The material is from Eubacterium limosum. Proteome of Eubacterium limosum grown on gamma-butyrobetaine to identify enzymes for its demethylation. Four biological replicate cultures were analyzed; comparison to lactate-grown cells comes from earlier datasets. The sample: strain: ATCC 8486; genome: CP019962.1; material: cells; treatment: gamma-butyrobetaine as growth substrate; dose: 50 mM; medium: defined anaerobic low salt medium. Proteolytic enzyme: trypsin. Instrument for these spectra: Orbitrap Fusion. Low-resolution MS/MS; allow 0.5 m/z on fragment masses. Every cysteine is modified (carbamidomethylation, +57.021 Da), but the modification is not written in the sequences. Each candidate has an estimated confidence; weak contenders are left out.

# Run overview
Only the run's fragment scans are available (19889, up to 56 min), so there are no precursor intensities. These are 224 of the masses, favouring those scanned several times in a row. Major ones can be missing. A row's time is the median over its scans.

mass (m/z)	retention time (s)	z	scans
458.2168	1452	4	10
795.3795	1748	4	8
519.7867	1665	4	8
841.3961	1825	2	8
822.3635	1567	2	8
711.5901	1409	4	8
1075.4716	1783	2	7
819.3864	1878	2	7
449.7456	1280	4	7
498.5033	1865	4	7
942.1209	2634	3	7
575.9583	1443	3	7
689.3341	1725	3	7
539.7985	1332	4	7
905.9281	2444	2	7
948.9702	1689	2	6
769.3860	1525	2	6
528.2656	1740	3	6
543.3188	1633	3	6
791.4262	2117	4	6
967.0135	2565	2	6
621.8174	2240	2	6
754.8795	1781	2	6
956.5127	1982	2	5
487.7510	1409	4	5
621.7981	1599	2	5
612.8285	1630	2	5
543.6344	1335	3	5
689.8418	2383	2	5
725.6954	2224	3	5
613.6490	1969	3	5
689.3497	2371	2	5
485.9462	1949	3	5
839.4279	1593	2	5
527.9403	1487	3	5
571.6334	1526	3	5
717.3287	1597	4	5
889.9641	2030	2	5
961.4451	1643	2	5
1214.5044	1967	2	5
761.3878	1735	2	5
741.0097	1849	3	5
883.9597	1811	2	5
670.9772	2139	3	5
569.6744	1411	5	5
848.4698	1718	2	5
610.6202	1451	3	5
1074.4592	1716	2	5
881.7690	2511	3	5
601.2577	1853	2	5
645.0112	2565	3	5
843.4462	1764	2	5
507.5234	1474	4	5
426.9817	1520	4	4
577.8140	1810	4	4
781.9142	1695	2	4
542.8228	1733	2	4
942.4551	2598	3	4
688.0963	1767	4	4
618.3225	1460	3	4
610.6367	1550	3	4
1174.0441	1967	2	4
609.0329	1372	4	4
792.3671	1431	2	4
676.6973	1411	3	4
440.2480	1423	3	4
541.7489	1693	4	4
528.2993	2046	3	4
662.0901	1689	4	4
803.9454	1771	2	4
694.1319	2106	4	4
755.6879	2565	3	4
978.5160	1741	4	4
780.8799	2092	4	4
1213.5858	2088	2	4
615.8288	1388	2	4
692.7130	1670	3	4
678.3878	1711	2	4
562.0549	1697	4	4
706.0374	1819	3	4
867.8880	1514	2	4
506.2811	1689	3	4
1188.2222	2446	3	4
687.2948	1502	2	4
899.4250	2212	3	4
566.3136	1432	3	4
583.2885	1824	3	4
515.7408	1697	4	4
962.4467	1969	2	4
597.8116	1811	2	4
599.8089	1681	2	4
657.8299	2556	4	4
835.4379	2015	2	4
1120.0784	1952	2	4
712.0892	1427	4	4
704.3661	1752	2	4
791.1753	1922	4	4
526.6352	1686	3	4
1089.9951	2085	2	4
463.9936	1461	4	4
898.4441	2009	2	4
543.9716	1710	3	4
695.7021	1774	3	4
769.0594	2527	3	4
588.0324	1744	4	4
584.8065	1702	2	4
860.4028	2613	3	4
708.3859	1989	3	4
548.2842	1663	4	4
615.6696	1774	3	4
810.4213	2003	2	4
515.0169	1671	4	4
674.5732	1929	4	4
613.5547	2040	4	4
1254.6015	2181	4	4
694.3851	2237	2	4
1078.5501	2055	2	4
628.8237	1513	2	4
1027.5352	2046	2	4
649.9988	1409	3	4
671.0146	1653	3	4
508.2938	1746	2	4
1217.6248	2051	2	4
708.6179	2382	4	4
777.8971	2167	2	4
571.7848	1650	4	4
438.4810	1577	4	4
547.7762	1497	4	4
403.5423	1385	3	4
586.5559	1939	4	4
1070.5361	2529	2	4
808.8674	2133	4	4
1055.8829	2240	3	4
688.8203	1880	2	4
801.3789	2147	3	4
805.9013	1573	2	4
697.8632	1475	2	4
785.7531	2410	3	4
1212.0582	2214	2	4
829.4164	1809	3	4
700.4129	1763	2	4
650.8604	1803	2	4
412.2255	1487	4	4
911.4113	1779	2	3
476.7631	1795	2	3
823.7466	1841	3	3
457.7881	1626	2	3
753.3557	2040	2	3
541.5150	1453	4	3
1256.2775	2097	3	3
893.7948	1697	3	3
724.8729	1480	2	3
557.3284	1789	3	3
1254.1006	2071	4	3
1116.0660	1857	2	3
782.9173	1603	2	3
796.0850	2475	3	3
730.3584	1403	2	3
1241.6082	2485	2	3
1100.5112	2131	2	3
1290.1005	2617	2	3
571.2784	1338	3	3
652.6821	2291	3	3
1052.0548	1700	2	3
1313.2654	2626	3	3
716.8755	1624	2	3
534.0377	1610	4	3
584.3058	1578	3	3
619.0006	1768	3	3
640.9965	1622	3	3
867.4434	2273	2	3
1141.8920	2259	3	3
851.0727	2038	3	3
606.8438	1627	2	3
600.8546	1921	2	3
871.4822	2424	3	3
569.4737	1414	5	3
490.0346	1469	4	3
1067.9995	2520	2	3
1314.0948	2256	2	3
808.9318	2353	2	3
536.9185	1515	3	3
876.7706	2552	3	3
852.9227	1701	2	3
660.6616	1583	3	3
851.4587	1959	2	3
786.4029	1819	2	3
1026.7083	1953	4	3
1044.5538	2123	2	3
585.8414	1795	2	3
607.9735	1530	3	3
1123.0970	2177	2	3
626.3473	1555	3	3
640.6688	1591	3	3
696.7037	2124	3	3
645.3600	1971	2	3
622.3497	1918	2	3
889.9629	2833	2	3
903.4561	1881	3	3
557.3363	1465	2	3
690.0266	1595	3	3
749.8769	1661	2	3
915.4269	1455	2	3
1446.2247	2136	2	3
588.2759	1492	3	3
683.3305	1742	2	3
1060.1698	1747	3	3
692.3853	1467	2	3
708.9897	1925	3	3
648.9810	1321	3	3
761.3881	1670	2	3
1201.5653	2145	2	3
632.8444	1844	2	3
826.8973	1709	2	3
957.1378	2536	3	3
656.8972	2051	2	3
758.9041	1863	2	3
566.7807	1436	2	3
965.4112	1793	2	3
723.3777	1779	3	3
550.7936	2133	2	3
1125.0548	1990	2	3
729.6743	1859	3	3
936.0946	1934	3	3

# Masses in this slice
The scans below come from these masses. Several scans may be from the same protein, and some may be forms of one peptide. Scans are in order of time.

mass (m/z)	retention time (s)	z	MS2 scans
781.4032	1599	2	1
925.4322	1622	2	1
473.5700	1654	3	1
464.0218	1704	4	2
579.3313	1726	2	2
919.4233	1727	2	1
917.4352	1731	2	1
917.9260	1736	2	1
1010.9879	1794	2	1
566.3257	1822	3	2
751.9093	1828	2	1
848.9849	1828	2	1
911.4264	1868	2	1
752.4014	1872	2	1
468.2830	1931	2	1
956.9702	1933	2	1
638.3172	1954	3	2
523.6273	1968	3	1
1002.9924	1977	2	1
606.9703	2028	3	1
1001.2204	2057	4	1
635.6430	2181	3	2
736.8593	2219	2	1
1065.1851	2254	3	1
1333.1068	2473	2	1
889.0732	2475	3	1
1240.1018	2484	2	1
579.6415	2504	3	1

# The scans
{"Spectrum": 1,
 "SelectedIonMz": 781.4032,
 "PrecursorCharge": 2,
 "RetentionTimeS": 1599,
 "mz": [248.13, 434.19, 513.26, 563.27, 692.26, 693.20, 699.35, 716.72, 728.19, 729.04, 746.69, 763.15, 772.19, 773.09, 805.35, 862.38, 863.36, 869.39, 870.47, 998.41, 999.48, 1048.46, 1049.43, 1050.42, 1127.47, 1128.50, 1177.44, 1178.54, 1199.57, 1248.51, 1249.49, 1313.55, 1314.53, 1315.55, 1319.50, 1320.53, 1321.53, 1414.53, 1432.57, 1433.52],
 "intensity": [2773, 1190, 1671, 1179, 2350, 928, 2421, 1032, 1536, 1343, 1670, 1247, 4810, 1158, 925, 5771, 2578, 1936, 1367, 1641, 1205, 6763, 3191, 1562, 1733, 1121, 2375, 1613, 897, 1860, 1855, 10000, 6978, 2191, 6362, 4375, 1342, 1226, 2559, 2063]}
Identified fragments: no ion series assigned
Best match: unidentified

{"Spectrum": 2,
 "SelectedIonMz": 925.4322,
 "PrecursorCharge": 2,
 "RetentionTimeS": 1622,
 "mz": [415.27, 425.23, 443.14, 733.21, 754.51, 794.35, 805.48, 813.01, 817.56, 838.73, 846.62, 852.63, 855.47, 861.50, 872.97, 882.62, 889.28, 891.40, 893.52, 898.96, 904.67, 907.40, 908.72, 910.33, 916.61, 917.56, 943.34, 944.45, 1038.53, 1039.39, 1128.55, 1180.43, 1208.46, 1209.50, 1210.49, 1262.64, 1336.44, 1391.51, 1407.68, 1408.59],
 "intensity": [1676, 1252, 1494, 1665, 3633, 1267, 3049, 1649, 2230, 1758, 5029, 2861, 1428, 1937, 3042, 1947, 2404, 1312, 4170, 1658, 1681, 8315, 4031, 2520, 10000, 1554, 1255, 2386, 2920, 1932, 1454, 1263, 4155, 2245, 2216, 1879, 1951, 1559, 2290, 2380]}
Identified fragments: a6 = 415.27, b6-H2O = 425.23, b6 = 443.14, b10-H2O = 794.35, y17++ = 846.62, y18-H2O++ = 872.97, y8 = 907.40, precursor-H2O++ = 916.61, b11 = 943.34, y9 = 1038.53, y9 13C = 1039.39, y11 = 1208.46, y11 13C = 1209.50, y12 = 1336.44, y13 = 1407.68, y13 13C = 1408.59
Best match: SAGGGIAQGLMGNAQEM[Oxidation]NK
Conf.: 0.60
Could also be: SAGGGIAQGLM[Oxidation]GNAQEMNK (prob. 0.30)
The doubt is over which residue is modified.
Source protein: Bacterial Pleckstrin homology domain-containing protein (B2M23_00195, A0AAC9QY25)

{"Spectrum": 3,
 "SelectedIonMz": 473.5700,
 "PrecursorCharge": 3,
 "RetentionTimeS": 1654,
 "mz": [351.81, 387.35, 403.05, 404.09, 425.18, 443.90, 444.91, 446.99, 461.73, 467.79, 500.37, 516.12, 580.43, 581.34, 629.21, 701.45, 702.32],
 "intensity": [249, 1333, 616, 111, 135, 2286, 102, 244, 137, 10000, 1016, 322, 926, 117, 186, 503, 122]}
Identified fragments: y6++ = 351.81, y7++ or y10+++ = 387.35, b3-NH3 = 403.05, b3-NH3 13C = 404.09, y8++ = 443.90, precursor-H2O+++ = 467.79, y9++ = 500.37, b4-NH3 = 516.12, y10++ = 580.43
Best match: QMCLLAHEAFAK
Conf.: 0.90
Source protein: short-chain-enoyl-CoA hydratase (B2M23_07590, A0AAC9QTL3)

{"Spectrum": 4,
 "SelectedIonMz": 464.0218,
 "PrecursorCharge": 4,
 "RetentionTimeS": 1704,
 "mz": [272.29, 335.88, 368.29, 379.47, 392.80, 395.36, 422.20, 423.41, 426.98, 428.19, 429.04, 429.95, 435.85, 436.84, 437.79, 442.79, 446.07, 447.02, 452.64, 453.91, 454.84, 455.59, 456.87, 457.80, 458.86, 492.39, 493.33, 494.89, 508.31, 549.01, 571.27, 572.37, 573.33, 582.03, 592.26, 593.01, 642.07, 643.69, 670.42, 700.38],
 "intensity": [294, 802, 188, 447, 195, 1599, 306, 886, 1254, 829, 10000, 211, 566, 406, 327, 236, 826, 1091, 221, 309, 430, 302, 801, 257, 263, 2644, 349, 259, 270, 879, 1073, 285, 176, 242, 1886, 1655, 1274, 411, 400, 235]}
Identified fragments: b6++ = 335.88, y10+++ = 395.36, b8-H2O++ = 426.98, b8++ = 435.85, y7++ = 456.87, y8++ = 492.39, y9++ = 549.01, b5 = 571.27, b5 13C = 572.37, y10++ or b11++ = 592.26, y11++ = 642.07, b6 = 670.42
Best match: KIDTIVSLAQLPENRR
Conf.: 0.99
Source protein: SAM-dependent methyltransferase (B2M23_02640, A0AAC9QRE1)

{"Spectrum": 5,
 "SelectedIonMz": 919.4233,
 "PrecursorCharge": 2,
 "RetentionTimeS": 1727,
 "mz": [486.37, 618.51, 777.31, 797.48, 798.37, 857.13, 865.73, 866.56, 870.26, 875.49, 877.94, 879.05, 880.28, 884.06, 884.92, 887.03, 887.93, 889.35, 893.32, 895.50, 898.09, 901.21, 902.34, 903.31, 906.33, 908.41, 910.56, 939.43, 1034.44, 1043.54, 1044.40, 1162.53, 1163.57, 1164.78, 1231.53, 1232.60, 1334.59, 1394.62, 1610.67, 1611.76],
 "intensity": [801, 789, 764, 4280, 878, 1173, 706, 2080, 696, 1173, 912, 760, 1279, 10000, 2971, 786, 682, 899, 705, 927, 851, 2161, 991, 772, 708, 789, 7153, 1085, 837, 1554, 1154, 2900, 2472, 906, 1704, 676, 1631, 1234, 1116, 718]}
Identified fragments: b7-H2O = 777.31, y8 = 880.28, precursor-H2O++ = 910.56, y9 = 1043.54, y9 13C = 1044.40, y11 = 1231.53, y11 13C = 1232.60, a12 = 1334.59, y12 = 1394.62, y14 = 1610.67, y14 13C = 1611.76
Best match: VQSEYGMYLM[Oxidation]SGETVK
Conf.: 0.90
Source protein: Bacterial Pleckstrin homology domain-containing protein (B2M23_00195, A0AAC9QY25)

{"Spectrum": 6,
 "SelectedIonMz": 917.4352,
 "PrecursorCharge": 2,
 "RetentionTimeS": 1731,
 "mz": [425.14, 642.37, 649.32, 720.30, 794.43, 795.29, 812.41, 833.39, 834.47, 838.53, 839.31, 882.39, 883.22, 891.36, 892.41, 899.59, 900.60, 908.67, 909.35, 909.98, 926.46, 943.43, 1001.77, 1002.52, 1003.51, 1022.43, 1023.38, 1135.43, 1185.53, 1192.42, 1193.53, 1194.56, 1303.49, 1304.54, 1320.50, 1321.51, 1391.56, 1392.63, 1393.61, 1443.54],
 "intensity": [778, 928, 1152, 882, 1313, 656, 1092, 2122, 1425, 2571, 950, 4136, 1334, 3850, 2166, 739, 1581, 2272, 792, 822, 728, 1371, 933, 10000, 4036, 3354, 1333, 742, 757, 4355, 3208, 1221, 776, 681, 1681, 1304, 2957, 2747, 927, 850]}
Identified fragments: b6-H2O = 425.14, b8 = 642.37, y5 = 649.32, y6 = 720.30, b10-H2O = 794.43, b10 = 812.41, y17++ = 838.53, y8 = 891.36, y8 13C = 892.41, precursor-H2O++ = 908.67, b11-NH3 = 926.46, b11 = 943.43, y9 = 1022.43, y9 13C = 1023.38, y10 = 1135.43, b14 = 1185.53, y11 = 1192.42, y11 13C = 1193.53, y12-NH3 = 1303.49, y12-NH3 13C = 1304.54, y12 = 1320.50, y12 13C = 1321.51, y13 = 1391.56, y13 13C = 1392.63
Best match: SAGGGIAQGLMGNAQEMNK
Conf.: 0.99
Source protein: Bacterial Pleckstrin homology domain-containing protein (B2M23_00195, A0AAC9QY25)

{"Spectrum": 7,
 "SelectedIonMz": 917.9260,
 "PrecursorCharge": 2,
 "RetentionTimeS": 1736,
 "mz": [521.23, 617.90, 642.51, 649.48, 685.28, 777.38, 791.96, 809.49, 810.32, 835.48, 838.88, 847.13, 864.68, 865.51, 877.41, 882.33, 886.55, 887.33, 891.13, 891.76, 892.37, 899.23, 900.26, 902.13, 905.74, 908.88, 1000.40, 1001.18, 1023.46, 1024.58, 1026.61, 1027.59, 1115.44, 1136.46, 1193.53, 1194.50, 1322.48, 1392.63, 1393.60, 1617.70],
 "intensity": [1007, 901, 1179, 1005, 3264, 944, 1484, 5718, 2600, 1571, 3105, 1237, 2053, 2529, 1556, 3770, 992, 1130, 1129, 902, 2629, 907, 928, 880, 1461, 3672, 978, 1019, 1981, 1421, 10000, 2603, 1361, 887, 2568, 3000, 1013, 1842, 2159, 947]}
Relative to scan 6, this peptide measures about 0.98 Da heavier. Recurring here: scan 6's b8, y5 and y17++.
Identified fragments: y4 = 521.23, b8 = 642.51, y5 = 649.48, y7 = 835.48, y17++ = 838.88, y18-H2O++ = 865.51, y8 = 892.37, precursor-H2O++ = 908.88, b12 = 1000.40, y9 = 1023.46, y9 13C = 1024.58, b13 = 1115.44, y10 = 1136.46, y11 = 1193.53, y13 = 1392.63
Best match: SAGGGIAQGLMGN[Deamidated]AQEMNK
Conf.: 0.90
Source protein: Bacterial Pleckstrin homology domain-containing protein (B2M23_00195, A0AAC9QY25)

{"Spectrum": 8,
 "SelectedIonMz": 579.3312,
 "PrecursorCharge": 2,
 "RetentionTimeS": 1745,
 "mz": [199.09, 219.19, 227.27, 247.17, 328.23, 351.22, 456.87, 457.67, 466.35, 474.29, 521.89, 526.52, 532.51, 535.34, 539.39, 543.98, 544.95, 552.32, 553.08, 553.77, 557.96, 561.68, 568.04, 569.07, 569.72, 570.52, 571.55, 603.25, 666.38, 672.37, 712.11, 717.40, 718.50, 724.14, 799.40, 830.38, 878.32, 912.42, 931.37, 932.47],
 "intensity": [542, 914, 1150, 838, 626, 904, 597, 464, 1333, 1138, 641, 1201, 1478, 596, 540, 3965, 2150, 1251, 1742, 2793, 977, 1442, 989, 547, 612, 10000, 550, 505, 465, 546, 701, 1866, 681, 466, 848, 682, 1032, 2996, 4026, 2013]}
Identified fragments: a2 = 199.09, b2 = 227.27, b3 = 328.23, y8++ = 466.35, y4 = 474.29, precursor-H2O++ = 570.52, y5 = 603.25, b6-H2O = 666.38, y6 = 717.40, y6 13C = 718.50, y7 = 830.38, y8 = 931.37, y8 13C = 932.47
Best match: LLTLNEGELR
Conf.: 0.99
Source protein: Endonuclease III (nth, A0AAC9W325)

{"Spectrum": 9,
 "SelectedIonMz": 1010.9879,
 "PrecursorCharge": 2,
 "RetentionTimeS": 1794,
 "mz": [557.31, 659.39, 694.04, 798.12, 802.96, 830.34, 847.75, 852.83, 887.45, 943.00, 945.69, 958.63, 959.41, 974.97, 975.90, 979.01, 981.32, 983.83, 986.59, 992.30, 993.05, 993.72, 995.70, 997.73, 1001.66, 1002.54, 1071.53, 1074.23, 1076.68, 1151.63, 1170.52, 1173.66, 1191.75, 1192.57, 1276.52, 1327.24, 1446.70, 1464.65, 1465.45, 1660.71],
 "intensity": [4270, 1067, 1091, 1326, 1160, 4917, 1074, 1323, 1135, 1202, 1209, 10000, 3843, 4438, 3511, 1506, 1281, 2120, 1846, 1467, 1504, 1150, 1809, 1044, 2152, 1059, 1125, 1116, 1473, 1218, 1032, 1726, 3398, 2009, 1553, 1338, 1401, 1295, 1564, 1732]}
Identified fragments: y5 = 557.31, y8 = 830.34, b10 = 945.69, y10 = 1076.68, b12-H2O = 1173.66, b12 = 1191.75, b12 13C = 1192.57, y12 = 1276.52, b15-H2O = 1446.70, b15 = 1464.65, b17 = 1660.71
Best match: AFVAGADIAEM[Oxidation]VN[Deamidated]GTPVEGR
Conf.: 0.75
Source protein: short-chain-enoyl-CoA hydratase (B2M23_07590, A0AAC9QTL3), if the peptide is right

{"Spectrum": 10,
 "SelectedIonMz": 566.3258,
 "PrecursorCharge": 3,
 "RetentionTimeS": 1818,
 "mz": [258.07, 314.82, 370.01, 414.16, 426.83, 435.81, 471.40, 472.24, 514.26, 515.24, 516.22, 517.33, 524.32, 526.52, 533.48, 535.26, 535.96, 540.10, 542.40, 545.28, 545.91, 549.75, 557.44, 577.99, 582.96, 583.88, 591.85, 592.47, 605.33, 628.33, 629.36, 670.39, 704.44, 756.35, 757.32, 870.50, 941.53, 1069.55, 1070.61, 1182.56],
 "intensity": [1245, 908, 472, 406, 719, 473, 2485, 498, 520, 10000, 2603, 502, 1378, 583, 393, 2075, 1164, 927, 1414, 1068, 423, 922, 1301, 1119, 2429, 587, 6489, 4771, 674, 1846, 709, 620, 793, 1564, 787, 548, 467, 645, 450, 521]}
Against scan 4, this peptide measures about 156.10 Da lighter. Recurring here: that scan's b6 and b8++. Moved by the same mass, divided by the ion's charge: that scan's y8++ to 414.16 (y7++ here).
Identified fragments: y4++ = 258.07, y5++ = 314.82, y7++ = 414.16, b8-H2O++ = 426.83, b8++ = 435.81, b9++ = 471.40, y9++ = 514.26, y4 = 515.24, y4 13C = 516.22, b10++ = 535.26, b11-H2O++ = 582.96, b11++ = 591.85, y5 = 628.33, y5 13C = 629.36, b6 = 670.39, y6 = 756.35, b8 = 870.50, b9 = 941.53, b10 = 1069.55, b10 13C = 1070.61, b11 = 1182.56
Best match: KIDTIVSLAQLPENR
Conf.: 0.99
Source protein: SAM-dependent methyltransferase (B2M23_02640, A0AAC9QRE1)

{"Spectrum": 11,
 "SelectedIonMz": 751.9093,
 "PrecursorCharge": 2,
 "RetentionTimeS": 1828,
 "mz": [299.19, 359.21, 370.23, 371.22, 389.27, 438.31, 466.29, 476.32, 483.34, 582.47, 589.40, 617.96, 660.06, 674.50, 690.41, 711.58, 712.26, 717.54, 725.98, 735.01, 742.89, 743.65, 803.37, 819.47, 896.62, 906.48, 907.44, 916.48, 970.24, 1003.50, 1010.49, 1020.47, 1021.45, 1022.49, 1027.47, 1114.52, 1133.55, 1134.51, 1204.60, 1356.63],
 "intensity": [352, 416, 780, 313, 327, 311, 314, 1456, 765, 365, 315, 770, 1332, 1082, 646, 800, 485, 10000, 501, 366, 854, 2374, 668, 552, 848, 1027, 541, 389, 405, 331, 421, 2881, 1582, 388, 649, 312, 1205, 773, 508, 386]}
Identified fragments: b3 = 299.19, b4 = 370.23, y3 = 389.27, b5-NH3 = 466.29, y4 = 476.32, b5 = 483.34, y5 = 589.40, y12++ = 660.06, y6 = 690.41, precursor-H2O++ = 742.89, y7 = 819.47, y8 = 906.48, y8 13C = 907.44, y9-NH3 = 1003.50, b10-NH3 = 1010.49, y9 = 1020.47, y9 13C = 1021.45, b10 = 1027.47, b11 = 1114.52, y10 = 1133.55, y10 13C = 1134.51, y11 = 1204.60, b13 = 1356.63
Best match: ALNALNSETLSELK
Conf.: 0.99
Source protein: short-chain-enoyl-CoA hydratase (B2M23_07590, A0AAC9QTL3)

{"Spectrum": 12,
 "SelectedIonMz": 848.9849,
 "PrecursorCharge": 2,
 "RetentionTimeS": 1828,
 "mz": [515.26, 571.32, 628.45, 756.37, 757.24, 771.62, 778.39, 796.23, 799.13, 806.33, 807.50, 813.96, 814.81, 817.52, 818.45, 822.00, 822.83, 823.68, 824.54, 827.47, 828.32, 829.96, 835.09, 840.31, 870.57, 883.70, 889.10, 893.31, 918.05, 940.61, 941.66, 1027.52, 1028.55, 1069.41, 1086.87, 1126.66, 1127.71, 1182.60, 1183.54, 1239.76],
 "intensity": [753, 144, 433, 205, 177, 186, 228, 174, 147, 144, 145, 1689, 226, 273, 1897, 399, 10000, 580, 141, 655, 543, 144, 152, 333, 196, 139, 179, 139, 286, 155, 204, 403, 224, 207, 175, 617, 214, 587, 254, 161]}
The same neutral mass as scan 10, in a different charge state and at about the same time. The peaks in common include that scan's b8, b9, b11, y4, y5 and y6.
Identified fragments: y4 = 515.26, y5 = 628.45, y6 = 756.37, y7 = 827.47, b8 = 870.57, b9 = 941.66, y9 = 1027.52, y9 13C = 1028.55, y10 = 1126.66, y10 13C = 1127.71, b11 = 1182.60, b11 13C = 1183.54
Best match: KIDTIVSLAQLPENR
Conf.: 0.99
Source protein: SAM-dependent methyltransferase (B2M23_02640, A0AAC9QRE1)

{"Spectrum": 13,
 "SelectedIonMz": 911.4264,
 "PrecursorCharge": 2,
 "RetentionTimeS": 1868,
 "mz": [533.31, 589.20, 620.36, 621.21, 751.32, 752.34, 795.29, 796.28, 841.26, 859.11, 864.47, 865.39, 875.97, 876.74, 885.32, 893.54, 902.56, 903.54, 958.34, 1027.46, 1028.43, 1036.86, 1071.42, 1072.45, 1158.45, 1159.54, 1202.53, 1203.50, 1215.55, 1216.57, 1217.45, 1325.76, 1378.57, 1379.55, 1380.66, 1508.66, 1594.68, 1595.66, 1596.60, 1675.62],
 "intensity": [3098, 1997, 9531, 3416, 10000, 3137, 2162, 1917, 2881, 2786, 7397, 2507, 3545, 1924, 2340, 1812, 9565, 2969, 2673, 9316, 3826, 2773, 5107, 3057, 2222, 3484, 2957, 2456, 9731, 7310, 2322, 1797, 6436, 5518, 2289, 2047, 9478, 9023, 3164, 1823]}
Against scan 5, this peptide measures about 15.99 Da lighter. Moved by the same mass: scan 5's y8 to 864.47, y9 to 1027.46, y11 to 1215.55, y12 to 1378.57, y14 to 1594.68.
Identified fragments: y5 = 533.31, b5-H2O = 589.20, y6 = 620.36, y6 13C = 621.21, y7 = 751.32, y7 13C = 752.34, b7 = 795.29, y8 = 864.47, y8 13C = 865.39, precursor-H2O++ = 902.56, b8 = 958.34, y9 = 1027.46, y9 13C = 1028.43, b9 = 1071.42, b9 13C = 1072.45, y10 = 1158.45, b10 = 1202.53, b10 13C = 1203.50, y11 = 1215.55, y11 13C = 1216.57, y12 = 1378.57, y12 13C = 1379.55, y14 = 1594.68, y14 13C = 1595.66, b15 = 1675.62
Best match: VQSEYGMYLMSGETVK
Conf.: 0.99
Source protein: Bacterial Pleckstrin homology domain-containing protein (B2M23_00195, A0AAC9QY25)

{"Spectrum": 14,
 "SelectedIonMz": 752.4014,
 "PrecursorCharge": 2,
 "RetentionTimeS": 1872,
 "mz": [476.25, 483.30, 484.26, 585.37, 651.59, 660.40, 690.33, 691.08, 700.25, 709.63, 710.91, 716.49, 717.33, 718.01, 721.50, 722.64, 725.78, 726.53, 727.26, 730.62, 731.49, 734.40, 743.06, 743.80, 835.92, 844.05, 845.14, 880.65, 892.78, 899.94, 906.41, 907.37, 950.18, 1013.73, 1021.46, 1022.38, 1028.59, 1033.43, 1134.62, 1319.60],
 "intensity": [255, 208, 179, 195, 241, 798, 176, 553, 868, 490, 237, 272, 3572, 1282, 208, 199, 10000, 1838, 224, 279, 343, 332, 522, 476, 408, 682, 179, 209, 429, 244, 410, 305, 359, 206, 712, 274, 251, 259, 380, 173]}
Relative to scan 11, this peptide measures about 0.98 Da heavier. Recurring here: that scan's b5, y4, y6, y8 and y12++.
Identified fragments: y4 = 476.25, b5 = 483.30, y12++ = 660.40, y6 = 690.33, y13++ = 717.33, y8 = 906.41, y8 13C = 907.37, y9 = 1021.46, y9 13C = 1022.38, b10 = 1028.59, y10 = 1134.62
Best match: ALNALN[Deamidated]SETLSELK
Conf.: 0.80
Source protein: short-chain-enoyl-CoA hydratase (B2M23_07590, A0AAC9QTL3), if the peptide is right

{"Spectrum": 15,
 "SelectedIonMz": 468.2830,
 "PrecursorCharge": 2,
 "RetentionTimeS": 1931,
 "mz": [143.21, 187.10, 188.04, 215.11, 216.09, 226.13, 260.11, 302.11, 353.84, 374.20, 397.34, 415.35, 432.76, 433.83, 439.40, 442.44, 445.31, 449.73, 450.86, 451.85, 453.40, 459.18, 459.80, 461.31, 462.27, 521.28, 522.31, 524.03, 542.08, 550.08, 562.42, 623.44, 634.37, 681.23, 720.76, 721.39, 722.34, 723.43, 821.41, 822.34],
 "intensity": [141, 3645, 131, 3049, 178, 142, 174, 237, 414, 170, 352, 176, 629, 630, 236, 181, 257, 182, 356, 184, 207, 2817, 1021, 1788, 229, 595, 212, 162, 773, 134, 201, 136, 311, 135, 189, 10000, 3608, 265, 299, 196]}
Identified fragments: a2 = 187.10, b2 = 215.11, b3 = 302.11, y3 = 374.20, b4-H2O = 397.34, precursor-H2O++ = 459.18, y4 = 521.28, y4 13C = 522.31, b5 = 562.42, y5 = 634.37, y6 = 721.39, y6 13C = 722.34
Best match: TISLFNLK
Conf.: 0.99
Source protein: ParA family protein (PTZ04_17020, A0ABT5USL8)

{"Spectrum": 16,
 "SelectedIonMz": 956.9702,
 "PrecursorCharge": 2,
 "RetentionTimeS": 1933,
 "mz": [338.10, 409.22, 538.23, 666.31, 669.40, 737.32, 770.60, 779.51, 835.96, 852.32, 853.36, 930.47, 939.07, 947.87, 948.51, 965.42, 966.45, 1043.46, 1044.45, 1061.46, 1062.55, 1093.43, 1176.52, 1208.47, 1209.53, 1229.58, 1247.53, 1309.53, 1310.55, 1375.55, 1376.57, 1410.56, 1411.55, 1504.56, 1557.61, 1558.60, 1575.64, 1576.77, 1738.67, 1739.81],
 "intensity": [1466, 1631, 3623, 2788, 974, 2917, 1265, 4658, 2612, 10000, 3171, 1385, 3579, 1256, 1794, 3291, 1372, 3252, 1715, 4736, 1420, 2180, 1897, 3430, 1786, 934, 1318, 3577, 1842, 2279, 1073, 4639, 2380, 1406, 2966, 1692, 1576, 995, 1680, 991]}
Identified fragments: y2 or b3-H2O = 338.10, y3 = 409.22, y4 = 538.23, y5 = 666.31, y6 = 737.32, y13++ = 779.51, y14++ = 835.96, y7 = 852.32, y7 13C = 853.36, b8-H2O = 930.47, precursor-H2O++ = 947.87, y8 = 965.42, y8 13C = 966.45, b9-H2O = 1043.46, b9 = 1061.46, b9 13C = 1062.55, y9 = 1093.43, b10 = 1176.52, y10 = 1208.47, y10 13C = 1209.53, b11-H2O = 1229.58, b11 = 1247.53, y11 = 1309.53, y11 13C = 1310.55, b12 = 1375.55, b12 13C = 1376.57, y12 = 1410.56, y12 13C = 1411.55, b13 = 1504.56, y13 = 1557.61, y13 13C = 1558.60, b14 = 1575.64, b14 13C = 1576.77, b15 = 1738.67, b15 13C = 1739.81
Best match: ELIFTTDQIDAQEAYR
Conf.: 0.99
Source protein: short-chain-enoyl-CoA hydratase (B2M23_07590, A0AAC9QTL3)

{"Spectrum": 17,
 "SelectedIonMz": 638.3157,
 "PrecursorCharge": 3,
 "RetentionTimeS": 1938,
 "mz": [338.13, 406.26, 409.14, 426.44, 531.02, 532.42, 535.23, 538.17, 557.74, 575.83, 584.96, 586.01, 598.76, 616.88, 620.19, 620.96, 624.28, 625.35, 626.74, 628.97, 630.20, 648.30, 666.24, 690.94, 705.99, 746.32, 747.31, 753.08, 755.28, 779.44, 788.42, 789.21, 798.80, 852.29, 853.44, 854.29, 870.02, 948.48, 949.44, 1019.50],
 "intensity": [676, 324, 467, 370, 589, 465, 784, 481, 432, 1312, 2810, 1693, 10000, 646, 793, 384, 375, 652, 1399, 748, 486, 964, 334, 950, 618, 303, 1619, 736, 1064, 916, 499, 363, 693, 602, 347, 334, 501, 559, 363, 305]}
The same neutral mass as scan 16, in a different charge state and at about the same time. The peaks in common include that scan's y3, y5 and y7.
Identified fragments: y3 = 409.14, b11++ = 624.28, y5-H2O = 648.30, y5 = 666.24, y12++ = 705.99, y13++ or b14-H2O++ = 779.44, b14++ = 788.42, y7 = 852.29, y7 13C = 853.44, b15++ = 870.02, b8 = 948.48, b8 13C = 949.44
Best match: ELIFTTDQIDAQEAYR
Conf.: 0.99
Source protein: short-chain-enoyl-CoA hydratase (B2M23_07590, A0AAC9QTL3)

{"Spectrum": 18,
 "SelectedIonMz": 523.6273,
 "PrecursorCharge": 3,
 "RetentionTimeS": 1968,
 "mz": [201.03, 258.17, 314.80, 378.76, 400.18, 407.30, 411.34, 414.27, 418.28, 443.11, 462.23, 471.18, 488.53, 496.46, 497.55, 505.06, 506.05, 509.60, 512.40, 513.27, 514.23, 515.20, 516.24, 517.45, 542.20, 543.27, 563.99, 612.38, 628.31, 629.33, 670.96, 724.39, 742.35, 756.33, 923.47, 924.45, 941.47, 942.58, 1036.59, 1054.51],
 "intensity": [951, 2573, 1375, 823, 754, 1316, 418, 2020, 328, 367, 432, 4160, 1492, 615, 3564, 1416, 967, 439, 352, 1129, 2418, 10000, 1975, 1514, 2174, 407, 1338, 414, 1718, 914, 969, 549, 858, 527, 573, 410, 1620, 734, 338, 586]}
Against scan 12, this peptide measures about 128.10 Da lighter. The peaks in common include that scan's y4, y5 and y6. Shifted by that mass: scan 12's b8 to 742.35 (b7 here), b11 to 1054.51 (b10 here).
Identified fragments: a2 = 201.03, y4++ = 258.17, y5++ = 314.80, y6++ = 378.76, y3-H2O = 400.18, b8++ = 407.30, y7++ = 414.27, y3 = 418.28, b4 = 443.11, b9++ or y8++ = 471.18, y9++ = 514.23, y4 = 515.20, y4 13C = 516.24, b5 = 542.20, b5 13C = 543.27, y10++ = 563.99, y5 = 628.31, y12++ = 670.96, b7-H2O = 724.39, b7 = 742.35, y6 = 756.33, b9 = 941.47, b9 13C = 942.58, b10-H2O = 1036.59, b10 = 1054.51
Best match: IDTIVSLAQLPENR
Conf.: 0.99
Source protein: SAM-dependent methyltransferase (B2M23_02640, A0AAC9QRE1)

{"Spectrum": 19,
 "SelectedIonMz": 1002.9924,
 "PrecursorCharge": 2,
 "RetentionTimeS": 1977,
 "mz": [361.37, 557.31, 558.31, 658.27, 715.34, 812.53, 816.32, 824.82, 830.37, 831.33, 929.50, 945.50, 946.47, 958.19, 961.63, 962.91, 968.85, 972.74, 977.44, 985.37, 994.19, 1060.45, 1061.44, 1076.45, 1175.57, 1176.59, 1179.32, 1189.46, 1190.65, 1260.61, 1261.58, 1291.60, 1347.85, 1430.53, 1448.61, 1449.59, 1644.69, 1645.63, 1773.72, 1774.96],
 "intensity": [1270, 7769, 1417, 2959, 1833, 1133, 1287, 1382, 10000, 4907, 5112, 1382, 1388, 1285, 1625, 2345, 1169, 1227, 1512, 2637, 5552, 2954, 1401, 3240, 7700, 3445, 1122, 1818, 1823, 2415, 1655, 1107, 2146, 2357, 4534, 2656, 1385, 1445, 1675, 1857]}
Identified fragments: y5 = 557.31, y5 13C = 558.31, y6 = 658.27, y7 = 715.34, b9 = 816.32, y8 = 830.37, y8 13C = 831.33, y9 = 929.50, b10 = 945.50, precursor-H2O++ = 994.19, y10 = 1060.45, y10 13C = 1061.44, b11 = 1076.45, b12 = 1175.57, b12 13C = 1176.59, y11 = 1189.46, y12 = 1260.61, y12 13C = 1261.58, b15 = 1448.61, b15 13C = 1449.59, b17 = 1644.69, b17 13C = 1645.63, b18 = 1773.72
Best match: AFVAGADIAEMVN[Deamidated]GTPVEGR
Conf.: 0.99
Source protein: short-chain-enoyl-CoA hydratase (B2M23_07590, A0AAC9QTL3)

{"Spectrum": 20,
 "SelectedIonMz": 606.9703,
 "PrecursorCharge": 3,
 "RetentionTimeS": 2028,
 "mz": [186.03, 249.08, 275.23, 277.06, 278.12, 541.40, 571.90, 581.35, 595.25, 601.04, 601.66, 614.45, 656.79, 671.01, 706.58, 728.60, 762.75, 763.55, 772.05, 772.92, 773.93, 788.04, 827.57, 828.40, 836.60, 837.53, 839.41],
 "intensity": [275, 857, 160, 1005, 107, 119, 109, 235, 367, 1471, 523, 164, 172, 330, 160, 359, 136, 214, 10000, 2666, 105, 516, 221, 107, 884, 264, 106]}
Identified fragments: a2 = 249.08, b2 = 277.06, precursor-H2O+++ = 601.04, y12++ = 671.01, y13++ = 728.60, y14++ = 772.05, y15-H2O++ = 827.57, y15++ = 836.60
Best match: FESDLFGLAFSTNDKK
Conf.: 0.90
Source protein: short-chain-enoyl-CoA hydratase (B2M23_07590, A0AAC9QTL3)

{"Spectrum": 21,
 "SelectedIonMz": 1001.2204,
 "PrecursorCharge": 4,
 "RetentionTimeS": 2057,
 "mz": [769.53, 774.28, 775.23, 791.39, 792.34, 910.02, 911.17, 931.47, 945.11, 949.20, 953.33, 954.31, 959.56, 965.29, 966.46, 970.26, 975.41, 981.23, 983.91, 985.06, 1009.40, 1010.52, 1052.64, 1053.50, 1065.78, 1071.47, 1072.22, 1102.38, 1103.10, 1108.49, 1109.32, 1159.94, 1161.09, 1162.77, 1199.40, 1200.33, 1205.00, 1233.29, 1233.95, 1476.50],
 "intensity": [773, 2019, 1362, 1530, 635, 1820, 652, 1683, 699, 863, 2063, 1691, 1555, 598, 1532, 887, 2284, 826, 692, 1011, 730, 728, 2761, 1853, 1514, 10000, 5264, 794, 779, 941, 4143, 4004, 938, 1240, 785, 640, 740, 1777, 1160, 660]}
Identified fragments: b7-NH3 = 774.28, b7 = 791.39, b7 13C = 792.34, y15++ = 910.02, y18++ = 1052.64, y27+++ = 1071.47, y19++ = 1102.38, y9 = 1108.49, y28+++ = 1109.32, y20++ = 1159.94, y30+++ = 1205.00, y21++ = 1233.29, y25++ = 1476.50
Best match: FGNAQCLPYEDNQFDVVVSTSTFHHYPYPDNVLK
Conf.: 0.90
Source protein: Methyltransferase domain-containing protein (B2M23_09740, A0AAC9W329)

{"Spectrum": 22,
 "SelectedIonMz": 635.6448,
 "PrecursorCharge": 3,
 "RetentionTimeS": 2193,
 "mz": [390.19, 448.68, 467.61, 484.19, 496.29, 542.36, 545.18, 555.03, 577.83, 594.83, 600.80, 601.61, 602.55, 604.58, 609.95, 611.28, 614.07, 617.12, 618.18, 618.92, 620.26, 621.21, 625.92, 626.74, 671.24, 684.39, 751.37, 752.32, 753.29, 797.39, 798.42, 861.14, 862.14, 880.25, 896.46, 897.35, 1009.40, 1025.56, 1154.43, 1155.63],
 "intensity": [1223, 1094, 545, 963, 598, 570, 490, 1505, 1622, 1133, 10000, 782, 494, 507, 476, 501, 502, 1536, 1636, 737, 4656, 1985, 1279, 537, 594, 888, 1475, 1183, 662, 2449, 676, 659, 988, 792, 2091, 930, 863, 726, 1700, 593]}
Identified fragments: no ion series assigned
Best match: none found

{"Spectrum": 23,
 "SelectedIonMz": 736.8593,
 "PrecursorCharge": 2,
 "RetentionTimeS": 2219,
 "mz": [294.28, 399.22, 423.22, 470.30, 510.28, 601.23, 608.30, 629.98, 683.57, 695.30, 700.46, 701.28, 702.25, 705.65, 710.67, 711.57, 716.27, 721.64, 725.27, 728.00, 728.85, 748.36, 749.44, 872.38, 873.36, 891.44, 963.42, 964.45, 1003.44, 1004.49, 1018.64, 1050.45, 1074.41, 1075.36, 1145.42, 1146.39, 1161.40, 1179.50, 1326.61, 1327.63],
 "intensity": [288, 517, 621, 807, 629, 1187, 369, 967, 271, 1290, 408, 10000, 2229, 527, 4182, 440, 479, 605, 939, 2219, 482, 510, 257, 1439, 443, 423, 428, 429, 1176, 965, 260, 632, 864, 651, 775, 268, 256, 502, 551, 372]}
Identified fragments: y2 = 294.28, b4 = 399.22, y3 = 423.22, b5 = 470.30, y4 = 510.28, b6 = 601.23, y11++ = 629.98, y6 = 725.27, precursor-H2O++ = 728.00, b7 = 748.36, b7 13C = 749.44, y7 = 872.38, y7 13C = 873.36, b9 = 963.42, y8 = 1003.44, b10 = 1050.45, y9 = 1074.41, y9 13C = 1075.36, y10 = 1145.42, y10 13C = 1146.39, b11-H2O = 1161.40, b11 = 1179.50, b12 = 1326.61, b12 13C = 1327.63
Best match: DVLAAMFNTSEFK
Conf.: 0.99
Source protein: Methyltransferase domain-containing protein (B2M23_09740, A0AAC9W329)

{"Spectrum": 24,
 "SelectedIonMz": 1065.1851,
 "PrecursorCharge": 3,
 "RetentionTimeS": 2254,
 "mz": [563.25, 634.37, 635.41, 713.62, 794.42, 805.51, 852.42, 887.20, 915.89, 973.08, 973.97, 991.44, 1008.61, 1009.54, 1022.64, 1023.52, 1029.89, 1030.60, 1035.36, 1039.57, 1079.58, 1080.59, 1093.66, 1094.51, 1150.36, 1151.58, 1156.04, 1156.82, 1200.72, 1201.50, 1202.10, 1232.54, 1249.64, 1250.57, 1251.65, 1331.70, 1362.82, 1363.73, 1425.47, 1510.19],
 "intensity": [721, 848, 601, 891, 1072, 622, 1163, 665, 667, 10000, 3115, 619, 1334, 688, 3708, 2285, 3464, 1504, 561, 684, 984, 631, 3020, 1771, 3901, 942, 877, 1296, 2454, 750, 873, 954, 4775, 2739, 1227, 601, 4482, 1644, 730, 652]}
Identified fragments: y4 = 563.25, y5 = 634.37, y13++ = 713.62, b7 = 794.42, y15++ = 805.51, y7 = 852.42, y16++ = 887.20, y17++ = 915.89, y18++ = 973.08, b9-NH3 = 991.44, b9 = 1008.61, b9 13C = 1009.54, y19++ = 1022.64, b10 = 1079.58, b10 13C = 1080.59, y21++ = 1093.66, y22++ = 1150.36, y23++ = 1200.72, b12-NH3 = 1232.54, b12 = 1249.64, b12 13C = 1250.57, y26++ = 1362.82, y13 = 1425.47, b29++ = 1510.19
Best match: LENIPQVTIAAVN[Deamidated]GYALGGGCELSMACDIR
Conf.: 0.35
Source protein: short-chain-enoyl-CoA hydratase (B2M23_07590, A0AAC9QTL3), if the peptide is right

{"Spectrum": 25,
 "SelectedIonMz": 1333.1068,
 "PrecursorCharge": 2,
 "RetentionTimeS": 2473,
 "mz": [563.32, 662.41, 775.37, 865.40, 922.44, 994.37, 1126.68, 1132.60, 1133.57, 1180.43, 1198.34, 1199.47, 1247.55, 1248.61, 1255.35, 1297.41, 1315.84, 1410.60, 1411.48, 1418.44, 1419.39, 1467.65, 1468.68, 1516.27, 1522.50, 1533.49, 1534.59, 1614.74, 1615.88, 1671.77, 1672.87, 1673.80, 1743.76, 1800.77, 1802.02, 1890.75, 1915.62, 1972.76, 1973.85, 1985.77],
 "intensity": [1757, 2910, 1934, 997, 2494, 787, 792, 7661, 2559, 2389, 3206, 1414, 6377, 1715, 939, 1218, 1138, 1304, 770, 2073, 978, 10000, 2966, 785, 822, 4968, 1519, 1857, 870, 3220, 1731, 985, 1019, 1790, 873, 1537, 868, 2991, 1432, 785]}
Identified fragments: y5 = 563.32, y6 = 662.41, y7 = 775.37, b8 = 865.40, y8 = 922.44, b9 = 994.37, y10 = 1132.60, y10 13C = 1133.57, b11-H2O = 1180.43, b11 = 1198.34, b11 13C = 1199.47, y11 = 1247.55, y11 13C = 1248.61, b12 = 1255.35, y12 = 1410.60, y12 13C = 1411.48, b13 = 1418.44, b13 13C = 1419.39, y13 = 1467.65, y13 13C = 1468.68, b14 = 1533.49, b14 13C = 1534.59, y14 = 1614.74, y14 13C = 1615.88, y15 = 1671.77, y15 13C = 1672.87, b16 = 1743.76, y16 = 1800.77, b17 = 1890.75, y18 = 1972.76, y18 13C = 1973.85, b18-H2O = 1985.77
Best match: IADDFMGDEGFGYDPLFIVEETGK
Conf.: 0.99
Source protein: dITP/XTP pyrophosphatase (B2M23_12445, A0AAC9W3I1)

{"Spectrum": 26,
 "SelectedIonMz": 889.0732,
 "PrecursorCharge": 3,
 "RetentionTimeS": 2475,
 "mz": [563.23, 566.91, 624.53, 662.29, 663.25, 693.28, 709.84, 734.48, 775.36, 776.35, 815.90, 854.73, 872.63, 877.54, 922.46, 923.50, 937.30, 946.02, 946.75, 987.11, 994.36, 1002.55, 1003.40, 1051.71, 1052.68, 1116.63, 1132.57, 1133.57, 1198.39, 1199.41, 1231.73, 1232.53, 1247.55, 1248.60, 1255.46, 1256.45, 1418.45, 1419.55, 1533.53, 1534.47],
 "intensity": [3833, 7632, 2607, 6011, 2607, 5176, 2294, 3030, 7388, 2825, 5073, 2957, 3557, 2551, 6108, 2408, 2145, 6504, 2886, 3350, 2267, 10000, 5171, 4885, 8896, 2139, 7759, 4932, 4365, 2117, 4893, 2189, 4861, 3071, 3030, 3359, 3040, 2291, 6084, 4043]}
Same neutral mass as scan 25, in a different charge state and at about the same time. Shared peaks include that scan's b13, b14, y5, y6, y7, y8, y10 and y11.
Identified fragments: y5 = 563.23, y10++ = 566.91, y11++ = 624.53, y6 = 662.29, y6 13C = 663.25, b6 = 693.28, b13++ = 709.84, y13++ = 734.48, y7 = 775.36, y7 13C = 776.35, b15++ = 815.90, b16++ = 872.63, y8 = 922.46, y8 13C = 923.50, b17-H2O++ or b17-NH3++ = 937.30, b17++ = 946.02, y18++ = 987.11, b9 = 994.36, b18++ = 1002.55, y19++ = 1052.68, b20++ = 1116.63, y10 = 1132.57, y10 13C = 1133.57, b11 = 1198.39, b11 13C = 1199.41, b22++ = 1231.73, y11 = 1247.55, y11 13C = 1248.60, b12 = 1255.46, b13 = 1418.45, b13 13C = 1419.55, b14 = 1533.53, b14 13C = 1534.47
Best match: IADDFMGDEGFGYDPLFIVEETGK
Conf.: 0.99
Source protein: dITP/XTP pyrophosphatase (B2M23_12445, A0AAC9W3I1)

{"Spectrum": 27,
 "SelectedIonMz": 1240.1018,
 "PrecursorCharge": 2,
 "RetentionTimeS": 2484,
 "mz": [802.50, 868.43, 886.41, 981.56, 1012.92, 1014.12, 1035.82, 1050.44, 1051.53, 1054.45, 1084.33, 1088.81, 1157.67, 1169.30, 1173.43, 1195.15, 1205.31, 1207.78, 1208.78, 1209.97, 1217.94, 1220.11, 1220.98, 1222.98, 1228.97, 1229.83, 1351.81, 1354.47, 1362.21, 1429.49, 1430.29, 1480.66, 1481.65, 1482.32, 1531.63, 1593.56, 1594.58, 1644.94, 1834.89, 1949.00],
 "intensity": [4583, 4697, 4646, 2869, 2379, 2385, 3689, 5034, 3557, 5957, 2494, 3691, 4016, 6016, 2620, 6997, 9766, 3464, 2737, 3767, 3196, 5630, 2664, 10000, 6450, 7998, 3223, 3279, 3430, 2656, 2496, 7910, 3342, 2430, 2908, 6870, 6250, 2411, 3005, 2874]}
Identified fragments: y7 = 802.50, b8-H2O = 868.43, b8 = 886.41, b9-H2O = 981.56, y9 = 1050.44, y9 13C = 1051.53, y19++ = 1088.81, y12 = 1351.81, b13 = 1429.49, y13 = 1480.66, y13 13C = 1481.65, y14 = 1593.56, y14 13C = 1594.58, y16 = 1834.89
Best match: DMGIDIQIIEDGETFEDNALIK
Conf.: 0.90
Source protein: dITP/XTP pyrophosphatase (B2M23_12445, A0AAC9W3I1)

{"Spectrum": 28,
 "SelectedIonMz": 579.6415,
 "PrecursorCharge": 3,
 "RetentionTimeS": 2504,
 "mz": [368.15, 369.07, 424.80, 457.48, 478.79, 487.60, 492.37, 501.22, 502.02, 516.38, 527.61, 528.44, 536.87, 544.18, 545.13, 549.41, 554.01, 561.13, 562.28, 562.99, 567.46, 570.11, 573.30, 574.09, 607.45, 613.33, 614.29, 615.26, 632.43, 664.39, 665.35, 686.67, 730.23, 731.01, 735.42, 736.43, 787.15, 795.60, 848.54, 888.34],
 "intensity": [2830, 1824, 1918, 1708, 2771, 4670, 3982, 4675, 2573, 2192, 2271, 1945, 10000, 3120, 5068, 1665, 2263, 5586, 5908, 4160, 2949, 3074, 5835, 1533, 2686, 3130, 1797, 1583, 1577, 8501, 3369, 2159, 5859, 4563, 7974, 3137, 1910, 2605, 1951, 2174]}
Identified fragments: no ion series assigned
Best match: unidentified

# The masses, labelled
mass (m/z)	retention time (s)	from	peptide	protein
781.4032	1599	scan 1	unknown	-
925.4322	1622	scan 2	SAGGGIAQGLMGNAQEM[Oxidation]NK (site uncertain)	Bacterial Pleckstrin homology domain-containing protein (A0AAC9QY25)
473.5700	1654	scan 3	QMCLLAHEAFAK	short-chain-enoyl-CoA hydratase (A0AAC9QTL3)
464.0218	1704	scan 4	KIDTIVSLAQLPENRR	SAM-dependent methyltransferase (A0AAC9QRE1)
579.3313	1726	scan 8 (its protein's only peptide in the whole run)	LLTLNEGELR	nth (rests on one peptide)
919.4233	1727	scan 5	VQSEYGMYLM[Oxidation]SGETVK	Bacterial Pleckstrin homology domain-containing protein (A0AAC9QY25)
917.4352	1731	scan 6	SAGGGIAQGLMGNAQEMNK	Bacterial Pleckstrin homology domain-containing protein (A0AAC9QY25)
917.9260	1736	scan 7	SAGGGIAQGLMGN[Deamidated]AQEMNK	Bacterial Pleckstrin homology domain-containing protein (A0AAC9QY25)
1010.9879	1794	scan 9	AFVAGADIAEM[Oxidation]VN[Deamidated]GTPVEGR (uncertain)	short-chain-enoyl-CoA hydratase (A0AAC9QTL3), if the peptide is right
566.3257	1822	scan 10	KIDTIVSLAQLPENR	SAM-dependent methyltransferase (A0AAC9QRE1)
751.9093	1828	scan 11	ALNALNSETLSELK	short-chain-enoyl-CoA hydratase (A0AAC9QTL3)
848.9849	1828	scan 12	KIDTIVSLAQLPENR	SAM-dependent methyltransferase (A0AAC9QRE1)
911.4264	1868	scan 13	VQSEYGMYLMSGETVK	Bacterial Pleckstrin homology domain-containing protein (A0AAC9QY25)
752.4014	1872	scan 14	ALNALN[Deamidated]SETLSELK (uncertain)	short-chain-enoyl-CoA hydratase (A0AAC9QTL3), if the peptide is right
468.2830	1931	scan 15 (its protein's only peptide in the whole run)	TISLFNLK	ParA family protein (A0ABT5USL8) (rests on one peptide)
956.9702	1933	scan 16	ELIFTTDQIDAQEAYR	short-chain-enoyl-CoA hydratase (A0AAC9QTL3)
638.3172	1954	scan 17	ELIFTTDQIDAQEAYR	short-chain-enoyl-CoA hydratase (A0AAC9QTL3)
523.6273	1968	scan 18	IDTIVSLAQLPENR	SAM-dependent methyltransferase (A0AAC9QRE1)
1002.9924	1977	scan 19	AFVAGADIAEMVN[Deamidated]GTPVEGR	short-chain-enoyl-CoA hydratase (A0AAC9QTL3)
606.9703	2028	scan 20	FESDLFGLAFSTNDKK	short-chain-enoyl-CoA hydratase (A0AAC9QTL3)
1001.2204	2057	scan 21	FGNAQCLPYEDNQFDVVVSTSTFHHYPYPDNVLK	Methyltransferase domain-containing protein (A0AAC9W329)
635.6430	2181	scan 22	unknown	-
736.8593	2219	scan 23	DVLAAMFNTSEFK	Methyltransferase domain-containing protein (A0AAC9W329)
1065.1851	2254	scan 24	LENIPQVTIAAVN[Deamidated]GYALGGGCELSMACDIR (only a guess)	short-chain-enoyl-CoA hydratase (A0AAC9QTL3), if the peptide is right
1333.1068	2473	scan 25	IADDFMGDEGFGYDPLFIVEETGK	dITP/XTP pyrophosphatase (A0AAC9W3I1)
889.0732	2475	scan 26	IADDFMGDEGFGYDPLFIVEETGK	dITP/XTP pyrophosphatase (A0AAC9W3I1)
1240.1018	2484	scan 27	DMGIDIQIIEDGETFEDNALIK	dITP/XTP pyrophosphatase (A0AAC9W3I1)
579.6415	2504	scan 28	unknown	-

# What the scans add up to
- Scans 2, 5, 6, 7 and 13: 2 peptides of Bacterial Pleckstrin homology domain-containing protein (B2M23_00195, A0AAC9QY25). These scans cover residues 7-25 and 28-43 of its 150 residues.
- Scans 3, 11, 16, 17, 19 and 20: 5 peptides of short-chain-enoyl-CoA hydratase (B2M23_07590, A0AAC9QTL3). These scans cover residues 22-35, 59-90, 158-173 and 226-241 of its 258 residues. Scans 9, 14 and 24 may belong here too.
- Scans 4, 10, 12 and 18: 3 peptides of SAM-dependent methyltransferase (B2M23_02640, A0AAC9QRE1). These scans cover residues 27-42 of its 194 residues.
- Scans 21 and 23: 2 peptides of Methyltransferase domain-containing protein (B2M23_09740, A0AAC9W329). These scans cover residues 16-28 and 99-132 of its 214 residues.
- Scans 25, 26 and 27: 2 peptides of dITP/XTP pyrophosphatase (B2M23_12445, A0AAC9W3I1). These scans cover residues 32-53 and 145-168 of its 199 residues.